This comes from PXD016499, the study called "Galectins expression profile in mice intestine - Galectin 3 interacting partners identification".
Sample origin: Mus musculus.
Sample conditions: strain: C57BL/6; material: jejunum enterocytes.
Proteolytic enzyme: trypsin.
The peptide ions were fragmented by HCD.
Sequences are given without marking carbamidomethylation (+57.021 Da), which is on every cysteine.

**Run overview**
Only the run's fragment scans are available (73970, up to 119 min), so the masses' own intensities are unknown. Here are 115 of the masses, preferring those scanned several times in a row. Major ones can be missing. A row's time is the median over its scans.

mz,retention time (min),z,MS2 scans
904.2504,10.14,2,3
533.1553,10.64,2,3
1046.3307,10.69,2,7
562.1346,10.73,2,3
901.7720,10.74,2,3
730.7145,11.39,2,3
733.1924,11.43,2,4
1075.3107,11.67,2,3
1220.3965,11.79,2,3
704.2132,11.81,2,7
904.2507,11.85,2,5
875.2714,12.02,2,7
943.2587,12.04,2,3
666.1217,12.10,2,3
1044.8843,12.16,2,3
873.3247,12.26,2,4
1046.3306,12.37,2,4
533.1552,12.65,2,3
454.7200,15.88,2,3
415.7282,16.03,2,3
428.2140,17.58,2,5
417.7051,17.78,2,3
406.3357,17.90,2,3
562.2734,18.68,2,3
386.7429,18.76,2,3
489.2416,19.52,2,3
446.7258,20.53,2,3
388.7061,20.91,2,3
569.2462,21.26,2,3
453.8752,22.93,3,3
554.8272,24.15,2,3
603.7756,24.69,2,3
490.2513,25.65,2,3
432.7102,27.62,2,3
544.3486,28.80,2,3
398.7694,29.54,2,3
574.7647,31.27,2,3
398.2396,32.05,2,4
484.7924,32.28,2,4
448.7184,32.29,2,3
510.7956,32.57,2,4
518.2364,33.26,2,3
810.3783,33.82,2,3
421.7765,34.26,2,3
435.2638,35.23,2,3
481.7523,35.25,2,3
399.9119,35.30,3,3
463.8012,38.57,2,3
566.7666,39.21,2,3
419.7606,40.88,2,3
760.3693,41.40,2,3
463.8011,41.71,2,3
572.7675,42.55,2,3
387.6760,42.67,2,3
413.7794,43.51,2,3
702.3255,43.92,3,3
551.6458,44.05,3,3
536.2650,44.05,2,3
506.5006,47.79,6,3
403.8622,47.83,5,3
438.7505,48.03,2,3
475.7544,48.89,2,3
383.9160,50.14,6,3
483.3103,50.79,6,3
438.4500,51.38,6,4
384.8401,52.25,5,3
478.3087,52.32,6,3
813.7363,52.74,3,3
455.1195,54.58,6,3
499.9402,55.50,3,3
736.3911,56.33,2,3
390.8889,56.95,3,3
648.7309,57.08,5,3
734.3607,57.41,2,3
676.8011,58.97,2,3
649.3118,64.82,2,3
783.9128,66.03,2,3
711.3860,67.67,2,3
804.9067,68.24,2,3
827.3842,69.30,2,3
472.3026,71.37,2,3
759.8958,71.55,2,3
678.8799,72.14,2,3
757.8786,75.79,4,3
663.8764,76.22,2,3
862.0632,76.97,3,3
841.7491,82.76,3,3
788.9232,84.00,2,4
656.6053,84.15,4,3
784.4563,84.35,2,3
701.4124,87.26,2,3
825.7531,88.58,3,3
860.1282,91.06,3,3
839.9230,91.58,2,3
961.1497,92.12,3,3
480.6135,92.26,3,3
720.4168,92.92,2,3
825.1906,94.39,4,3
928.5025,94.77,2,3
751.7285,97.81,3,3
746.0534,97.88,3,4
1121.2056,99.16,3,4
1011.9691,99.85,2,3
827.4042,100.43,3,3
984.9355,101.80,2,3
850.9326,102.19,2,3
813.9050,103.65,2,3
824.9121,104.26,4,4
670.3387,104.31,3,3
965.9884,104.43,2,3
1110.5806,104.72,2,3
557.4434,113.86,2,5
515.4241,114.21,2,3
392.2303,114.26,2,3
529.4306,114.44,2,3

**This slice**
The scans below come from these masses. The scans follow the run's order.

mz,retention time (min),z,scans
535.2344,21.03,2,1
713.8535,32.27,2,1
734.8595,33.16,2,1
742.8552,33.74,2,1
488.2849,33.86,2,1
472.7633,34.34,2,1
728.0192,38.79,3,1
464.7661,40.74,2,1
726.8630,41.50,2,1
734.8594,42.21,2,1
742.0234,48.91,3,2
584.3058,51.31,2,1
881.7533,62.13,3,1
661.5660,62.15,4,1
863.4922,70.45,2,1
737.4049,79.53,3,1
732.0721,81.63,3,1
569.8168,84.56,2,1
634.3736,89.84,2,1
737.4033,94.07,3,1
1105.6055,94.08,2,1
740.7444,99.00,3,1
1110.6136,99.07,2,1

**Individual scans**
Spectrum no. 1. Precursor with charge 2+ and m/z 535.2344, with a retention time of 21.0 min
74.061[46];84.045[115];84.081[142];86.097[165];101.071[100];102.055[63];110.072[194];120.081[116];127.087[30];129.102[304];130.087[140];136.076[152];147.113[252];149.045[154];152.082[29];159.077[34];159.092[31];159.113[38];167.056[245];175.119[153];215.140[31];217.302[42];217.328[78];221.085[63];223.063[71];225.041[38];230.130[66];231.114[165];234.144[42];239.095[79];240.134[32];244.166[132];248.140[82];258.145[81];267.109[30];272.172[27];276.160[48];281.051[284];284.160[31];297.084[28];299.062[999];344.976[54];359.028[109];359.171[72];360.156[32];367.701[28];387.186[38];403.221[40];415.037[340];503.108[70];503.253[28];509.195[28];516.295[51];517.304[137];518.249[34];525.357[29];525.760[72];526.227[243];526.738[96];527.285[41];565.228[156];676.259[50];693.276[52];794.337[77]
Best match: QFTQCEEK
ID confidence: confident
Matched peaks:
imm. T 74.061
imm. E-H2O 84.045
imm. K-NH3 84.081
a1 101.071
imm. E 102.055
imm. F 120.081
y1-H2O 129.102
y1-NH3 130.087
y1 147.113
a2 248.140
y2-H2O 258.145
y2 276.160
b3-H2O 359.171
b3-NH3 360.156
y3-H2O 387.186
prec-H2O 2+ 526.227
y4 565.228
y5-NH3 676.259
y5 693.276
y6 794.337

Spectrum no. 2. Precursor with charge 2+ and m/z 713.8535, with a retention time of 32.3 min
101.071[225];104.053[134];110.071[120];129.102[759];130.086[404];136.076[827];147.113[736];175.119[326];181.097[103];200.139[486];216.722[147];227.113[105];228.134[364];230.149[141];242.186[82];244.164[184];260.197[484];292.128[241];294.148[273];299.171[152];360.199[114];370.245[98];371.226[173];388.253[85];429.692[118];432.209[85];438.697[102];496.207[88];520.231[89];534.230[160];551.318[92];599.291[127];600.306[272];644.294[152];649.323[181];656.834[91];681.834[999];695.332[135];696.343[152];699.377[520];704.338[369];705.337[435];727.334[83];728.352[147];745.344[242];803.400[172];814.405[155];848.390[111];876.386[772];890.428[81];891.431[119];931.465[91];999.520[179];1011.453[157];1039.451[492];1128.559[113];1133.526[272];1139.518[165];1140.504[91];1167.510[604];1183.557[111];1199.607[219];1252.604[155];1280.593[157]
Best match: SRAEAETMYQIK
ID confidence: confident
Matched peaks:
imm. Q 101.071
imm. M 104.053
y1-H2O 129.102
y1-NH3 130.086
imm. Y 136.076
y1 147.113
b2-NH3 227.113
y2-H2O 242.186
y2 260.197
internal-YQ 292.128
y3-H2O 370.245
y3-NH3 371.226
y3 388.253
b8-H2O 2+ 429.692
b8 2+ 438.697
b9 2+ 520.231
y4 551.318
b6 644.294
prec-NH3 2+ 705.337
b7-H2O 727.334
b7 745.344
a8 848.390
b8 876.386
a9 1011.453
b9 1039.451
a10 1139.518
b10 1167.510
y10 1183.557
a11 1252.604
b11 1280.593
Likely co-fragmented peptide: RFDDAVVQSDM[Oxidation]K/2 at m/z 713.83, with y2 294.148, y4 496.207, b4 534.230, b6 704.338, b7 803.400, b8 931.465, b10 1133.526

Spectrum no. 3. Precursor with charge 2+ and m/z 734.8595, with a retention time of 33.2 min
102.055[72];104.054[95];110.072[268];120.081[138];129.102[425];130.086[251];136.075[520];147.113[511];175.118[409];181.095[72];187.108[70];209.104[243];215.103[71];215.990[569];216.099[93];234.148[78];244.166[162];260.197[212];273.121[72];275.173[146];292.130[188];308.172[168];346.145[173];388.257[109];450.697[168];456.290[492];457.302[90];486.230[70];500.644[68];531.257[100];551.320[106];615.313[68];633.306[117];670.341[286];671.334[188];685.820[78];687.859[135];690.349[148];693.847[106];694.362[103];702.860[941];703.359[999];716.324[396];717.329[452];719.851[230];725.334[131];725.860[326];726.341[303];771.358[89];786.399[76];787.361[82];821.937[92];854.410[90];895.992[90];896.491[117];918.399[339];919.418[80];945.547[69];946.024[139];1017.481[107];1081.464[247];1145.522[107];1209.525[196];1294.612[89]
Against scan 2, this peptide measures about 42.01 Da heavier. The peaks in common include scan 2's y1, y2, y3 and y4. Shifted by that mass: that scan's b7 to 787.361, b8 to 918.399, b9 to 1081.464, b10 to 1209.525.
Best match: [Acetyl]-SRAEAETMYQIK
ID confidence: possible
Matched peaks:
a1 102.055
imm. M 104.054
y1-H2O 129.102
y1-NH3 130.086
imm. Y 136.075
y1 147.113
y2 260.197
y3 388.257
b8-H2O 2+ 450.697
b4 486.230
y4 551.320
y11 2+ 670.341
prec-H2O 2+ 725.860
prec-NH3 2+ 726.341
b7 787.361
b8 918.399
b9 1081.464
b10 1209.525

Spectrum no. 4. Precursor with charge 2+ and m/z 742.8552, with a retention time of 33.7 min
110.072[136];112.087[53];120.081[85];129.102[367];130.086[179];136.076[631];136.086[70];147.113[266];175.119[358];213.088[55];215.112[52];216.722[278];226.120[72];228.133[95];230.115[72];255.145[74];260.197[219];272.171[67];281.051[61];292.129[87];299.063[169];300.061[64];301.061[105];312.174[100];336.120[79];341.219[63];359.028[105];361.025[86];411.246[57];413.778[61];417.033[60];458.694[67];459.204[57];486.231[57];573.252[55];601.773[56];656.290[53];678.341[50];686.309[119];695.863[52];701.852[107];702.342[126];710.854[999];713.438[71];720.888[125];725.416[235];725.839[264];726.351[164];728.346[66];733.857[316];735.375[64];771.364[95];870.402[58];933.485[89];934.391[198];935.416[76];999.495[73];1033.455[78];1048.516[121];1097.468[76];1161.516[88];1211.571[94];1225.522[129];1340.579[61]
Against scan 2, the neutral mass is about 58.00 Da heavier. Shared peaks include scan 2's y1 and y2. Shifted by that mass: scan 2's b8 to 934.391, b9 to 1097.468, b10 to 1225.522.
Best match: [Acetyl]-SRAEAETM[Oxidation]YQIK
ID confidence: likely
Matched peaks:
imm. R-NH3 112.087
y1-H2O 129.102
y1-NH3 130.086
imm. Y 136.076
y1 147.113
y2 260.197
b8-H2O 2+ 458.694
b4 486.231
y11 2+ 678.341
b6 686.309
prec-CH4SO 2+ 710.854
prec-H2O 2+ 733.857
b8-CH4SO 870.402
b8 934.391
y8 999.495
b9-CH4SO 1033.455
b9 1097.468
b10-CH4SO 1161.516
b10 1225.522

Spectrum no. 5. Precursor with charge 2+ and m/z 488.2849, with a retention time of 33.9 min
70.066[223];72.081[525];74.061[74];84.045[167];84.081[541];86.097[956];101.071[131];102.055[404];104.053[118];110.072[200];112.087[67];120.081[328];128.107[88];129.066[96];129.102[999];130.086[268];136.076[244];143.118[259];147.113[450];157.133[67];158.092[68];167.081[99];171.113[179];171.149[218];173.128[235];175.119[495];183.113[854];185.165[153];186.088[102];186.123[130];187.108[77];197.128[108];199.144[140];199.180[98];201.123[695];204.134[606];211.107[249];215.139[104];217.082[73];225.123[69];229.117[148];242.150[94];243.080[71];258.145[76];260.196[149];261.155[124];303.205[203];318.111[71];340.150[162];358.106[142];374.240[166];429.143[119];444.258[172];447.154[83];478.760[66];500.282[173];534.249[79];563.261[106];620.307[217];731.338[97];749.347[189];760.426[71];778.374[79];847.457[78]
Best match: KSFIPVER
ID confidence: likely
Matched peaks:
imm. P 70.066
imm. V 72.081
imm. E-H2O 84.045
imm. K-NH3 84.081
imm. L/I 86.097
imm. E 102.055
imm. R-NH3 112.087
imm. F 120.081
y1-NH3 158.092
y1 175.119
y4 500.282
y6 760.426
y7 847.457
Likely co-fragmented peptide: EVEMDAVGK/2 at m/z 489.23, with y1 147.113, y2 204.134, b2 229.117, y3 303.205, y4 374.240, y6 620.307, y7 749.347

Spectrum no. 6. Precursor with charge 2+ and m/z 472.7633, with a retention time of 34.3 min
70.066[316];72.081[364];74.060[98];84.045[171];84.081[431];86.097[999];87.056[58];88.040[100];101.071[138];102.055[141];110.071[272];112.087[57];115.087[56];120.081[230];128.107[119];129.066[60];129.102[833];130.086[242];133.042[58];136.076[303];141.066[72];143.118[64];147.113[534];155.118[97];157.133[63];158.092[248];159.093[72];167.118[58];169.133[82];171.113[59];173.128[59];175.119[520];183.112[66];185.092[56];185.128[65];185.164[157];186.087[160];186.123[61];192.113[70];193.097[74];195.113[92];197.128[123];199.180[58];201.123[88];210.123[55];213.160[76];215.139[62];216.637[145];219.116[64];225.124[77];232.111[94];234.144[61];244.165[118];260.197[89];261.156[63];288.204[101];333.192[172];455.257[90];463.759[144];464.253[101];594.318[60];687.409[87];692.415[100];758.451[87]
Best match: no confident match

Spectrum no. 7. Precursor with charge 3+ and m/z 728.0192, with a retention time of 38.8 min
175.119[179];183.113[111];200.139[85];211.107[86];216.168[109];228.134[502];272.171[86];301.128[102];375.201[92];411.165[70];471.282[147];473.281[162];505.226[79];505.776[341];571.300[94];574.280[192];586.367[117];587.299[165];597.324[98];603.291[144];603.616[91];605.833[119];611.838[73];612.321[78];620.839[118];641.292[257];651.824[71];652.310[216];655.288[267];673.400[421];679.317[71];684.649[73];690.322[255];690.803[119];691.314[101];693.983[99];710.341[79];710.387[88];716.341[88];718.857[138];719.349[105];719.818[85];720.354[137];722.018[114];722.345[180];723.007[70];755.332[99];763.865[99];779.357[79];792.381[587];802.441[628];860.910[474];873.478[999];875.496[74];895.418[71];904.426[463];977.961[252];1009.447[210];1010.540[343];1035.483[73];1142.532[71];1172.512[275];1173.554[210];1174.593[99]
Best match: LNFSHGSHEYHAESIANIR
ID confidence: confident
Matched peaks:
y1 175.119
a2 200.139
b2-NH3 211.107
b2 228.134
internal-YH 301.128
b3 375.201
internal-GSHE 411.165
y4 473.281
b9 2+ 505.226
y9 2+ 505.776
y5 586.367
y10 2+ 587.299
y16 3+ 603.291
y11 2+ 651.824
y17 3+ 652.310
b11 2+ 655.288
y6 673.400
y18 3+ 690.322
b12 2+ 690.803
y12 2+ 720.354
prec-H2O 3+ 722.018
prec-NH3 3+ 722.345
b13 2+ 755.332
y13 2+ 763.865
y14 2+ 792.381
y7 802.441
y15 2+ 860.910
y8 873.478
y16-H2O 2+ 895.418
y16 2+ 904.426
y17 2+ 977.961
b9 1009.447
y9 1010.540
b10 1172.512

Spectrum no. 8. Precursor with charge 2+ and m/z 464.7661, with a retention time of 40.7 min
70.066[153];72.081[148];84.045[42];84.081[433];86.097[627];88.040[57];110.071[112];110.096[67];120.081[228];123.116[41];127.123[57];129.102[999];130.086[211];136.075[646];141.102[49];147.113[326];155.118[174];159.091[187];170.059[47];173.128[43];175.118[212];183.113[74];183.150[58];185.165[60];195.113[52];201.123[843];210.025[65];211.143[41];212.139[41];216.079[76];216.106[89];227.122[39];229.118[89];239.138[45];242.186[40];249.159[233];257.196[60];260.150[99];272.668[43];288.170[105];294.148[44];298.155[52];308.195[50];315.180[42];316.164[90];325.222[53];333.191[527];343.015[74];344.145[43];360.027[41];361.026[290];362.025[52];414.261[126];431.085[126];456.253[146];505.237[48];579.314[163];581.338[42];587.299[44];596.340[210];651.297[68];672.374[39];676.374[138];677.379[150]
Best match: [Delta:H(2)C(2)]-KGIVGDWK
ID confidence: probable
Matched peaks:
imm. V 72.081
imm. K-NH3 84.081
imm. L/I 86.097
imm. D 88.040
a1 127.123
y1-H2O 129.102
y1-NH3 130.086
y1 147.113
b1 155.118
imm. W 159.091
b2-NH3 195.113
b2 212.139
y5-NH3 2+ 294.148
b3-NH3 308.195
y2-H2O 315.180
y2-NH3 316.164
b3 325.222
y2 333.191
prec-NH3 2+ 456.253
y4 505.237
b6-NH3 579.314
b6 596.340

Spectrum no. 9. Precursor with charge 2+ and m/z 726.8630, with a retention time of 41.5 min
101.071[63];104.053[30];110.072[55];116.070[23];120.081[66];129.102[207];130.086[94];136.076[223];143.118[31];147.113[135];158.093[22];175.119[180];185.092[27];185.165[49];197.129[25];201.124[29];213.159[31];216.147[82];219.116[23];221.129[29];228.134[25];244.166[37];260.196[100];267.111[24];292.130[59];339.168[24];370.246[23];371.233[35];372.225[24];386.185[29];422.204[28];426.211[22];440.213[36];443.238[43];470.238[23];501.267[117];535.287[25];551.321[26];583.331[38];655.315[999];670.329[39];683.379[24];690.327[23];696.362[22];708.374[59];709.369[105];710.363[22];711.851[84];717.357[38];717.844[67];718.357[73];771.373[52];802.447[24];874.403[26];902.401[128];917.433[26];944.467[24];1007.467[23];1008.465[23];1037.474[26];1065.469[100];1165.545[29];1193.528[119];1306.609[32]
Compared with scan 2, this peptide measures about 26.02 Da heavier. Shared peaks include scan 2's y1, y2 and y4. Moved by the same mass: scan 2's b7 to 771.373, b8 to 902.401, b9 to 1065.469, b10 to 1193.528, b11 to 1306.609.
Best match: [Delta:H(2)C(2)]-SRAEAETMYQIK
ID confidence: likely
Matched peaks:
imm. Q 101.071
imm. M 104.053
y1-H2O 129.102
y1-NH3 130.086
imm. Y 136.076
y1 147.113
y2 260.196
y3-H2O 370.246
y3-NH3 371.233
b7 2+ 386.185
b4 470.238
y4 551.321
y11 2+ 670.329
prec-NH3 2+ 718.357
b7 771.373
a8 874.403
b8 902.401
a9 1037.474
b9 1065.469
y10-H2O 1165.545
b10 1193.528
b11 1306.609

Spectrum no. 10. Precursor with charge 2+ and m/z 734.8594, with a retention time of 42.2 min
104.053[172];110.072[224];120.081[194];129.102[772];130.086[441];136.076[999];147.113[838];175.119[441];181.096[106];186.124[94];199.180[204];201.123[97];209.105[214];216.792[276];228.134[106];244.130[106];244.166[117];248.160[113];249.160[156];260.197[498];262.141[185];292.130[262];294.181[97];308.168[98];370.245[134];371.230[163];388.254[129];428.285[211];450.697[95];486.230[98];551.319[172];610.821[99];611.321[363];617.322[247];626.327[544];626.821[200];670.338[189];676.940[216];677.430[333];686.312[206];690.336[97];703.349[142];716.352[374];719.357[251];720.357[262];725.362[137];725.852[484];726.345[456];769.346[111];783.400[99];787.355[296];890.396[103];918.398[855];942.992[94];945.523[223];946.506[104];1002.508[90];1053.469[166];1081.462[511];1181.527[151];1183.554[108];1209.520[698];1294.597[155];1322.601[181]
Against scan 2, the neutral mass is about 42.01 Da heavier. Recurring here: scan 2's y1, y2, y3, y4 and y10. Shifted by that mass: scan 2's b6 to 686.312, b7 to 787.355, b8 to 918.398, b9 to 1081.462, b10 to 1209.520.
Best match: [Acetyl]-SRAEAETMYQIK
ID confidence: likely
Matched peaks:
imm. M 104.053
y1-H2O 129.102
y1-NH3 130.086
imm. Y 136.076
y1 147.113
y2 260.197
internal-YQ 292.130
y3-H2O 370.245
y3-NH3 371.230
y3 388.254
b8-H2O 2+ 450.697
b4 486.230
y4 551.319
y11 2+ 670.338
b6 686.312
prec-H2O 2+ 725.852
prec-NH3 2+ 726.345
b7-H2O 769.346
y6 783.400
b7 787.355
b8 918.398
a9 1053.469
b9 1081.462
a10 1181.527
y10 1183.554
b10 1209.520
b11 1322.601

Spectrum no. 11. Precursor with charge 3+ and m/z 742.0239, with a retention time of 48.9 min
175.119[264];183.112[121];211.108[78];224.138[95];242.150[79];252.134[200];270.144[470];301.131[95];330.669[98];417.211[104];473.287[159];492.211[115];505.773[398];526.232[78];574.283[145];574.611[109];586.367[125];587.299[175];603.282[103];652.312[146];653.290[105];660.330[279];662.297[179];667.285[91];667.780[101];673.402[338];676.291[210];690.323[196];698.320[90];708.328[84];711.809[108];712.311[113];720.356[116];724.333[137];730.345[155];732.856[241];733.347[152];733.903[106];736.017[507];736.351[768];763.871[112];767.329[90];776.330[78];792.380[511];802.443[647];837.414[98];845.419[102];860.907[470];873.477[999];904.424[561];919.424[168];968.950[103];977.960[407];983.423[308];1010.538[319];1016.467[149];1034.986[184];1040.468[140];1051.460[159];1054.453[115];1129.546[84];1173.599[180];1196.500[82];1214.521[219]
Compared with scan 7, the neutral mass is about 42.01 Da heavier. The peaks in common include that scan's y13 2+, y14 2+, y15 2+, y16 2+, y16 3+, y17 2+, y17 3+ and y18 3+. Moved by the same mass, divided by the ion's charge: scan 7's b2 to 270.144, b3 to 417.211, b9 to 1051.460, b9 2+ to 526.232, b10 to 1214.521.
Best match: [Acetyl]-LNFSHGSHEYHAESIANIR
ID confidence: probable
Matched peaks:
y1 175.119
a2 242.150
b2-H2O 252.134
b2 270.144
internal-YH 301.131
b3 417.211
y4 473.287
y9 2+ 505.773
b9 2+ 526.232
y5 586.367
y10 2+ 587.299
y16 3+ 603.282
y17 3+ 652.312
b11-H2O 2+ 667.285
b11-NH3 2+ 667.780
y6 673.402
b11 2+ 676.291
y18 3+ 690.323
b6 698.320
b12 2+ 711.809
b12 2+ iso1 712.311
y12 2+ 720.356
prec-H2O 3+ 736.017
prec-NH3 3+ 736.351
y13 2+ 763.871
b13-H2O 2+ 767.329
b13 2+ 776.330
y14 2+ 792.380
y7 802.443
y15 2+ 860.907
y8 873.477
y16 2+ 904.424
y17 2+ 977.960
y9 1010.538
b18-H2O 2+ 1016.467
y18 2+ 1034.986
b9 1051.460
y10 1173.599
b10-H2O 1196.500
b10 1214.521

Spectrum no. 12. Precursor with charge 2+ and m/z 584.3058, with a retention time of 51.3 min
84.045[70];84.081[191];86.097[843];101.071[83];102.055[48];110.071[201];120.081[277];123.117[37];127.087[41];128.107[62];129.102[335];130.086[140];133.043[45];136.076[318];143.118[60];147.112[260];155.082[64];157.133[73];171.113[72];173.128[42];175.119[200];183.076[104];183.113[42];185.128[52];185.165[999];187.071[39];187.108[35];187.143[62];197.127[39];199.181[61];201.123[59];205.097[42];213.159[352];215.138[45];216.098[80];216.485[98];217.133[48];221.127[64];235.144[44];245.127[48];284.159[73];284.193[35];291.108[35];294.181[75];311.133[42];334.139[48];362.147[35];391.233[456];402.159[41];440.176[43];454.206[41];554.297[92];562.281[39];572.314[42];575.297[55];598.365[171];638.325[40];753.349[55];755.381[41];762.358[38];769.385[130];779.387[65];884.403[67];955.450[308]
Best match: LVADSQYPFK
ID confidence: confident
Matched peaks:
imm. Q-NH3 84.045
imm. K-NH3 84.081
imm. L/I 86.097
imm. Q 101.071
imm. F 120.081
y1-H2O 129.102
y1-NH3 130.086
imm. Y 136.076
internal-VA-CO 143.118
y1 147.112
internal-VA 171.113
a2 185.165
internal-AD 187.071
b2 213.159
internal-SQ 216.098
internal-PF-CO 217.133
internal-PF 245.127
b3 284.193
y2 294.181
y3 391.233
internal-ADSQ 402.159
y4 554.297
prec-H2O 2+ 575.297
y6 769.385
y8 955.450

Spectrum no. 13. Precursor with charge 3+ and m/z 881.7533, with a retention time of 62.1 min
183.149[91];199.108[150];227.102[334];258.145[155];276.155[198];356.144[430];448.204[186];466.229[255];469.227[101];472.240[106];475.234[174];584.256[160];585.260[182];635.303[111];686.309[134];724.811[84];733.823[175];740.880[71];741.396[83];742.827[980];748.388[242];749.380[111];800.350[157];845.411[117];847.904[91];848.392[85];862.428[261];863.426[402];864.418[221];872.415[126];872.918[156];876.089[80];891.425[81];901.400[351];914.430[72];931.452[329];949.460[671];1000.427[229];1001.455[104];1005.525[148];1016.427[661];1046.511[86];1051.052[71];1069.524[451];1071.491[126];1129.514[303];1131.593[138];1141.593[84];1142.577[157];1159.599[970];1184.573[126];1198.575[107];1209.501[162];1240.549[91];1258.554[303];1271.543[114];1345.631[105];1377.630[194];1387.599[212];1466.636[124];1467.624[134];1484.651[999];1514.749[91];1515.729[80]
Best match: KLDDYLNSPLPEEIDTNTHGDEK
ID confidence: confident
Matched peaks:
internal-PE-CO 199.108
internal-PE 227.102
y2-H2O 258.145
y2 276.155
internal-PEE 356.144
y4 448.204
b8-H2O 2+ 466.229
internal-LPEE 469.227
b4 472.240
b8 2+ 475.234
internal-PEEID 584.256
y5 585.260
b5 635.303
y6 686.309
y13-H2O 2+ 733.823
y13 2+ 742.827
b6 748.388
y7 800.350
b7-NH3 845.411
y15 2+ 847.904
b7 862.428
y8 901.400
b8-H2O 931.452
b8 949.460
y9 1016.427
b9 1046.511
y10 1129.514
b10-H2O 1141.593
b10-NH3 1142.577
b10 1159.599
y11-H2O 1240.549
y11 1258.554
y12 1387.599
y13-H2O 1466.636
y13-NH3 1467.624
y13 1484.651
b13 1514.749

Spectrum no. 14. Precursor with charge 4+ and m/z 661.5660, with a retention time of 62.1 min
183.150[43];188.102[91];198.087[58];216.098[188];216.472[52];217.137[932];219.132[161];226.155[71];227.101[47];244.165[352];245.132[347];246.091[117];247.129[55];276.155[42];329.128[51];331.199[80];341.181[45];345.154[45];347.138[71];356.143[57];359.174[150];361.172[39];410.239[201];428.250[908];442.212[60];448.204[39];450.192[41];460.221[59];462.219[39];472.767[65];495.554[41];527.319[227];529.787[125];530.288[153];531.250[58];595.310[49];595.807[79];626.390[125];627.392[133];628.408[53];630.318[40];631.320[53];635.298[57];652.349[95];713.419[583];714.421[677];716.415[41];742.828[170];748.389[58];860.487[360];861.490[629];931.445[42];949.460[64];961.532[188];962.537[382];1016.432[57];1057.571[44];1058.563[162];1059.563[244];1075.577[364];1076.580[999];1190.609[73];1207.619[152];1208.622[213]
The same neutral mass as scan 13, at another charge and at about the same time. Shared peaks include that scan's b5, b6, b8, y2, y4, y9 and y13 2+.
Best match: KLDDYLNSPLPEEIDTNTHGDEK
ID confidence: probable
Matched peaks:
y2 276.155
y4 448.204
y13 3+ 495.554
b5 635.298
y13 2+ 742.828
b6 748.389
b8-H2O 931.445
b8 949.460
y9 1016.432
Likely co-fragmented peptide: IMNTFSVVPSPK/2 at m/z 660.35, with y2 244.165, b2 245.132, y3 331.199, b3 359.174, y4 428.250, b4 460.221, y5 527.319, y6 626.390, y7 713.419, y8 860.487, y9 961.532, y10 1075.577

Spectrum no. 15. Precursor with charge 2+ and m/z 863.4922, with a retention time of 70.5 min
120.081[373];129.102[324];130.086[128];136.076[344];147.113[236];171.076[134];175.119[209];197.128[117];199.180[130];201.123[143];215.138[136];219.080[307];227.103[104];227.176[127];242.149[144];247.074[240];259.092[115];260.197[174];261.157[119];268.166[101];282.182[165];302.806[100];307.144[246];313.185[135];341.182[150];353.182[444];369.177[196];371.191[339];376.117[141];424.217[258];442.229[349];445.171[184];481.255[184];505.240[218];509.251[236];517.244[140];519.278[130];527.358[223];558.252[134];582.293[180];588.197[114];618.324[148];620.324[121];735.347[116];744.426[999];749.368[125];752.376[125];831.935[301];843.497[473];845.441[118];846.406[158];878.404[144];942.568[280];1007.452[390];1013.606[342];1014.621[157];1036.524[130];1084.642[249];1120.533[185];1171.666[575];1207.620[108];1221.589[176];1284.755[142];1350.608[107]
Best match: ELQALSAAVVPSAQTLK
ID confidence: confident
Matched peaks:
y1-H2O 129.102
y1-NH3 130.086
y1 147.113
a2 215.138
internal-AAV 242.149
y2 260.197
internal-LQA 313.185
b3-H2O 353.182
b3 371.191
b4-H2O 424.217
b4 442.229
y7 744.426
y8 843.497
y9 942.568
y10 1013.606
y11 1084.642
y12 1171.666
y13 1284.755

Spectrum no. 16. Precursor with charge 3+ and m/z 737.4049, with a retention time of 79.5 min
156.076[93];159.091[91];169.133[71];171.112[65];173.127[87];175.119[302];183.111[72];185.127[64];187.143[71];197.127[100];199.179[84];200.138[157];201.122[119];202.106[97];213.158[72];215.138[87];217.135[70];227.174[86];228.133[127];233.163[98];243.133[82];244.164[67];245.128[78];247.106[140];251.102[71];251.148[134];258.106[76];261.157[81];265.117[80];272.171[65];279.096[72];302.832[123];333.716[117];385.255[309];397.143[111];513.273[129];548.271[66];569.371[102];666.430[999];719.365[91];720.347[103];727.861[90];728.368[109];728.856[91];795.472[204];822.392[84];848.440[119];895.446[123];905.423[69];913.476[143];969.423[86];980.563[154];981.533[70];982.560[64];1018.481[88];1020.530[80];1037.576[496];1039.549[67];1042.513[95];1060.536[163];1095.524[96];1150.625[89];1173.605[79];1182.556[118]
Best match: VFH[Oxidation]LPTTTFIGGQEPALPLR
ID confidence: likely
Matched peaks:
internal-IG 171.112
y1 175.119
internal-AL 185.127
internal-IGG 228.133
internal-QE 258.106
y6 2+ 333.716
y3 385.255
b4 513.273
internal-PTTTF 548.271
y5 569.371
y6 666.430
y7 795.472
b8 913.476
y9 980.563
y10-NH3 1020.530
y10 1037.576
b9 1060.536

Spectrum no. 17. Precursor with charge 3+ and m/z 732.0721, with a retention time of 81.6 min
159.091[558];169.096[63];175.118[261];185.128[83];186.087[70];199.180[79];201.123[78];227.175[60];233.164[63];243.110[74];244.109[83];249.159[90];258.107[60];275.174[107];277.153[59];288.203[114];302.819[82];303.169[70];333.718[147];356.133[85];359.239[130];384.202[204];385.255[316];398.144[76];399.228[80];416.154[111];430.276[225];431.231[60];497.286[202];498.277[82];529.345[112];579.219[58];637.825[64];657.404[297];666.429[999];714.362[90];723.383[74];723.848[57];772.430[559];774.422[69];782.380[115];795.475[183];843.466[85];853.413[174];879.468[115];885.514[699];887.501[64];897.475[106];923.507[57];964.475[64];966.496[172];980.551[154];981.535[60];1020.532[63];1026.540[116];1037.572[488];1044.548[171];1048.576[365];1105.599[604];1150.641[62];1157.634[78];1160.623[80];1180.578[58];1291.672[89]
Best match: VFHLPTTTFIGGQEPALPLR
ID confidence: confident
Matched peaks:
y1 175.118
internal-GGQ 243.110
y2 288.203
y6 2+ 333.718
b3 384.202
y3 385.255
b4 497.286
y6 666.429
y7 795.475
b8-H2O 879.468
b8 897.475
y9 980.551
b9-H2O 1026.540
y10 1037.572
b9 1044.548
b10 1157.634

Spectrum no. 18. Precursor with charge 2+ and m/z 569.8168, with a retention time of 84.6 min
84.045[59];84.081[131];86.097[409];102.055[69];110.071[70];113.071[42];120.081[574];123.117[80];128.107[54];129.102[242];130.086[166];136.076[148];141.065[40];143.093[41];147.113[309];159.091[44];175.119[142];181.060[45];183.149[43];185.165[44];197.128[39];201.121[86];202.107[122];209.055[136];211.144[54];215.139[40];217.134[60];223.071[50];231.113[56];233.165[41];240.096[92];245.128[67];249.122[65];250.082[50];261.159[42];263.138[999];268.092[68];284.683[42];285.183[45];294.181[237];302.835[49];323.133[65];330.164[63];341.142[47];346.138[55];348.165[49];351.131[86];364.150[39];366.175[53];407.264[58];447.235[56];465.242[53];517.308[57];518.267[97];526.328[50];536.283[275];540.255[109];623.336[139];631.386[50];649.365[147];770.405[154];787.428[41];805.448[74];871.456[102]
Best match: none found

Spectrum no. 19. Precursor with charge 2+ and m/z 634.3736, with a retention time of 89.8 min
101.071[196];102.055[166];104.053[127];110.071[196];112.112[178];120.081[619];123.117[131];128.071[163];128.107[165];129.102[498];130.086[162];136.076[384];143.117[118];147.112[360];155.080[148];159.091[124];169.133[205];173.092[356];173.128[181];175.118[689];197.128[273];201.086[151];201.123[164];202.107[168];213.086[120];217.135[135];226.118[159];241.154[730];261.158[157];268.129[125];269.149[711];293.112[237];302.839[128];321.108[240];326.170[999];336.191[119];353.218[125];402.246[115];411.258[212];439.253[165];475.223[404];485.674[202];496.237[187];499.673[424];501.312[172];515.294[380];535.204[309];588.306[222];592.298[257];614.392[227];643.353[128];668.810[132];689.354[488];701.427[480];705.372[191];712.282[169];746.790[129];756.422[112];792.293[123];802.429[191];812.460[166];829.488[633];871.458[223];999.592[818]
Best match: [Delta:H(2)C(2)]-IEGLQSLVNLR
ID confidence: probable
Matched peaks:
imm. Q 101.071
imm. E 102.055
a1 112.112
y1 175.118
a2 241.154
b2 269.149
b3 326.170
y3 402.246
a4 411.258
b4 439.253
y4 501.312
y5 614.392
y6 701.427
y7-NH3 812.460
y7 829.488
y9 999.592

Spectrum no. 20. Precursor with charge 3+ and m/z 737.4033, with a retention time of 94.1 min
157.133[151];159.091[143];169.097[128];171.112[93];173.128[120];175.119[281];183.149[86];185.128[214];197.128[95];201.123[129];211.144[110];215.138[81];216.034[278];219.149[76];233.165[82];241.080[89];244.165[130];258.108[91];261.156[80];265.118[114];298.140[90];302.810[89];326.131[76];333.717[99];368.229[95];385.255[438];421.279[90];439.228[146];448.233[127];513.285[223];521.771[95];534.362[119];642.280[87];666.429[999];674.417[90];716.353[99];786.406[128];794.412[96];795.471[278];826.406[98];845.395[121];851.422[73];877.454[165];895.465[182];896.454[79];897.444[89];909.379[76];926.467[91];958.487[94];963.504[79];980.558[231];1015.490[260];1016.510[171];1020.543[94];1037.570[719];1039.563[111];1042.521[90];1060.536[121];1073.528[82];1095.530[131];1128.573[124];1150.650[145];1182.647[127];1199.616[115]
Best match: VFH[Oxidation]LPTTTFIGGQEPALPLR
ID confidence: unlikely
Matched peaks:
internal-AL-CO 157.133
internal-PA 169.097
internal-IG 171.112
y1 175.119
internal-LP-CO 183.149
internal-AL 185.128
internal-LP 211.144
a2 219.149
internal-QE 258.108
internal-EPA 298.140
y6 2+ 333.717
y3-NH3 368.229
y3 385.255
b8-H2O 2+ 448.233
b4 513.285
b9-H2O 2+ 521.771
y6 666.429
b7-H2O 794.412
y7 795.471
b8-H2O 895.465
y9 980.558
y10-NH3 1020.543
y10 1037.570
b9 1060.536
y11 1150.650

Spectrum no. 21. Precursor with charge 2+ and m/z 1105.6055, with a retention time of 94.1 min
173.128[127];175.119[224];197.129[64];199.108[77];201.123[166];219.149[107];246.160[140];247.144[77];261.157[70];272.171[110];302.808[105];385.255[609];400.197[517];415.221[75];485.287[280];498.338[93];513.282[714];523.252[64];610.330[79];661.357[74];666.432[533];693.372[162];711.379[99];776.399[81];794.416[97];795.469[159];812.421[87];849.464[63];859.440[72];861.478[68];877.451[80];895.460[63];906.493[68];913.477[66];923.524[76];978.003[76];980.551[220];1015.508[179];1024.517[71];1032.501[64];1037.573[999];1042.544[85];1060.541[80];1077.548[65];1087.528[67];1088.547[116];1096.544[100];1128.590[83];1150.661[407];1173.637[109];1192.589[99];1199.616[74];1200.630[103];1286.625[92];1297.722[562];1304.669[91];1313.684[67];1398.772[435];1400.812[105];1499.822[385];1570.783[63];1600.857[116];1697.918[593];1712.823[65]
Against scan 17, this peptide measures about 16.00 Da heavier. Recurring here: scan 17's y1, y3, y6, y7, y9 and y10. Moved by the same mass: scan 17's b3 to 400.197, b4 to 513.282, b8 to 913.477, b9 to 1060.541, b10 to 1173.637.
Best match: VFH[Oxidation]LPTTTFIGGQEPALPLR
ID confidence: probable
Matched peaks:
y1 175.119
internal-PT 199.108
a2 219.149
b2 247.144
y3 385.255
b3 400.197
a4 485.287
y4 498.338
b4 513.282
b5 610.330
internal-PTTTFI 661.357
y6 666.432
b6-H2O 693.372
b6 711.379
b7-H2O 794.416
y7 795.469
b7 812.421
y16 2+ 849.464
b8-H2O 895.460
y8-NH3 906.493
b8 913.477
y8 923.524
y9 980.551
y10 1037.573
b9-H2O 1042.544
b9 1060.541
y11 1150.661
b10 1173.637
y12 1297.722
y13 1398.772
y14 1499.822
y15 1600.857
y16 1697.918

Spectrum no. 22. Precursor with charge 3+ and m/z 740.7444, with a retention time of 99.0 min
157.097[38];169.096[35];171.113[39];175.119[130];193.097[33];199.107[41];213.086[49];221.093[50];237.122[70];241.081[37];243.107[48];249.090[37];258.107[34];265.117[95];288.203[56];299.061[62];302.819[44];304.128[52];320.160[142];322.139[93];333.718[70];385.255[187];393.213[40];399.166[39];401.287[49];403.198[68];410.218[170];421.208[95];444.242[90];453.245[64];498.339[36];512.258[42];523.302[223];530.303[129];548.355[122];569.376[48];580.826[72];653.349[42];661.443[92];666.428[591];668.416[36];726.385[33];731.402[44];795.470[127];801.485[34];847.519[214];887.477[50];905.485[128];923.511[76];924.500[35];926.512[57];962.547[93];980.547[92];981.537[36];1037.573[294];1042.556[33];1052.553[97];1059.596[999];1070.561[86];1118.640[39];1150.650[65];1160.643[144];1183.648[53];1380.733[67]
Against scan 17, the neutral mass is about 26.02 Da heavier. Shared peaks include scan 17's y1, y2, y3, y6, y6 2+, y7, y9 and y10. Shifted by that mass: scan 17's b3 to 410.218, b4 to 523.302, b9 to 1070.561, b10 to 1183.648.
Best match: [Delta:H(2)C(2)]-VFHLPTTTFIGGQEPALPLR
ID confidence: probable
Matched peaks:
internal-PA 169.096
internal-IG 171.113
y1 175.119
internal-PT 199.107
internal-GGQ 243.107
internal-QE 258.107
y2 288.203
y6 2+ 333.718
y3 385.255
b3 410.218
b8-H2O 2+ 453.245
y4 498.339
b4 523.302
y5 569.376
y6 666.428
y7 795.470
b8-H2O 905.485
y9-H2O 962.547
y9 980.547
y10 1037.573
b9-H2O 1052.553
b9 1070.561
y11 1150.650
b10 1183.648

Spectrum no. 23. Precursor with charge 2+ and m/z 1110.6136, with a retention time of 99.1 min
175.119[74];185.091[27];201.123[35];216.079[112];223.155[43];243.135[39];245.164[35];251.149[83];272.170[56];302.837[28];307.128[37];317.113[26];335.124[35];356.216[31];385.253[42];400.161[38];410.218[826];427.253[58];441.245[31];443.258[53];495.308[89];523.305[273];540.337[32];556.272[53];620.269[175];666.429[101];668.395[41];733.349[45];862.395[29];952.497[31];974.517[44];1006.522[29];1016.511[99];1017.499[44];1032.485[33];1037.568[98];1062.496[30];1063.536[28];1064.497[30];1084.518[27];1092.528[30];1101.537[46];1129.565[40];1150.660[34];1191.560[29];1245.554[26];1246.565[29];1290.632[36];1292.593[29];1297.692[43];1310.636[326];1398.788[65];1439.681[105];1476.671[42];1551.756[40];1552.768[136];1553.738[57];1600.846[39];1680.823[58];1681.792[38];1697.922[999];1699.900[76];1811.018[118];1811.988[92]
Same neutral mass as scan 22, at another charge and at about the same time. The peaks in common include that scan's b3, b4, y1, y3, y6, y10 and y11.
Best match: [Delta:H(2)C(2)]-VFHLPTTTFIGGQEPALPLR
ID confidence: probable
Matched peaks:
y1 175.119
internal-HL-CO 223.155
a2 245.164
internal-HL 251.149
y3 385.253
b3 410.218
a4 495.308
b4 523.305
y6 666.429
y18 2+ 974.517
y10 1037.568
y11 1150.660
b12 1297.692
y13 1398.788
y15 1600.846
y16 1697.922
y17 1811.018

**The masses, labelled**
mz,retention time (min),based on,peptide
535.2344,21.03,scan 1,QFTQCEEK
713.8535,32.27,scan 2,SRAEAETMYQIK
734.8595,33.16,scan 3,[Acetyl]-SRAEAETMYQIK (uncertain)
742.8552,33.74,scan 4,[Acetyl]-SRAEAETM[Oxidation]YQIK (uncertain)
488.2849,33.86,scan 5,KSFIPVER (uncertain)
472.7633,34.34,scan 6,unassigned
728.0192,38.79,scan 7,LNFSHGSHEYHAESIANIR
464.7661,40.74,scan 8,[Delta:H(2)C(2)]-KGIVGDWK
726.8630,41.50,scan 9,[Delta:H(2)C(2)]-SRAEAETMYQIK (uncertain)
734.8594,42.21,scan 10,[Acetyl]-SRAEAETMYQIK (uncertain)
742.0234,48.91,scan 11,[Acetyl]-LNFSHGSHEYHAESIANIR
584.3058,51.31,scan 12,LVADSQYPFK
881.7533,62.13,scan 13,KLDDYLNSPLPEEIDTNTHGDEK
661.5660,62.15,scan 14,KLDDYLNSPLPEEIDTNTHGDEK
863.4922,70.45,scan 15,ELQALSAAVVPSAQTLK
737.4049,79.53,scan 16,VFH[Oxidation]LPTTTFIGGQEPALPLR (uncertain)
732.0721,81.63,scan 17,VFHLPTTTFIGGQEPALPLR
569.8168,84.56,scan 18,unassigned
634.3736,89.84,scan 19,[Delta:H(2)C(2)]-IEGLQSLVNLR
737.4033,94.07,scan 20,VFH[Oxidation]LPTTTFIGGQEPALPLR (only a guess)
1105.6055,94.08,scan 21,VFH[Oxidation]LPTTTFIGGQEPALPLR
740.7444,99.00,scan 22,[Delta:H(2)C(2)]-VFHLPTTTFIGGQEPALPLR
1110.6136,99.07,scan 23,[Delta:H(2)C(2)]-VFHLPTTTFIGGQEPALPLR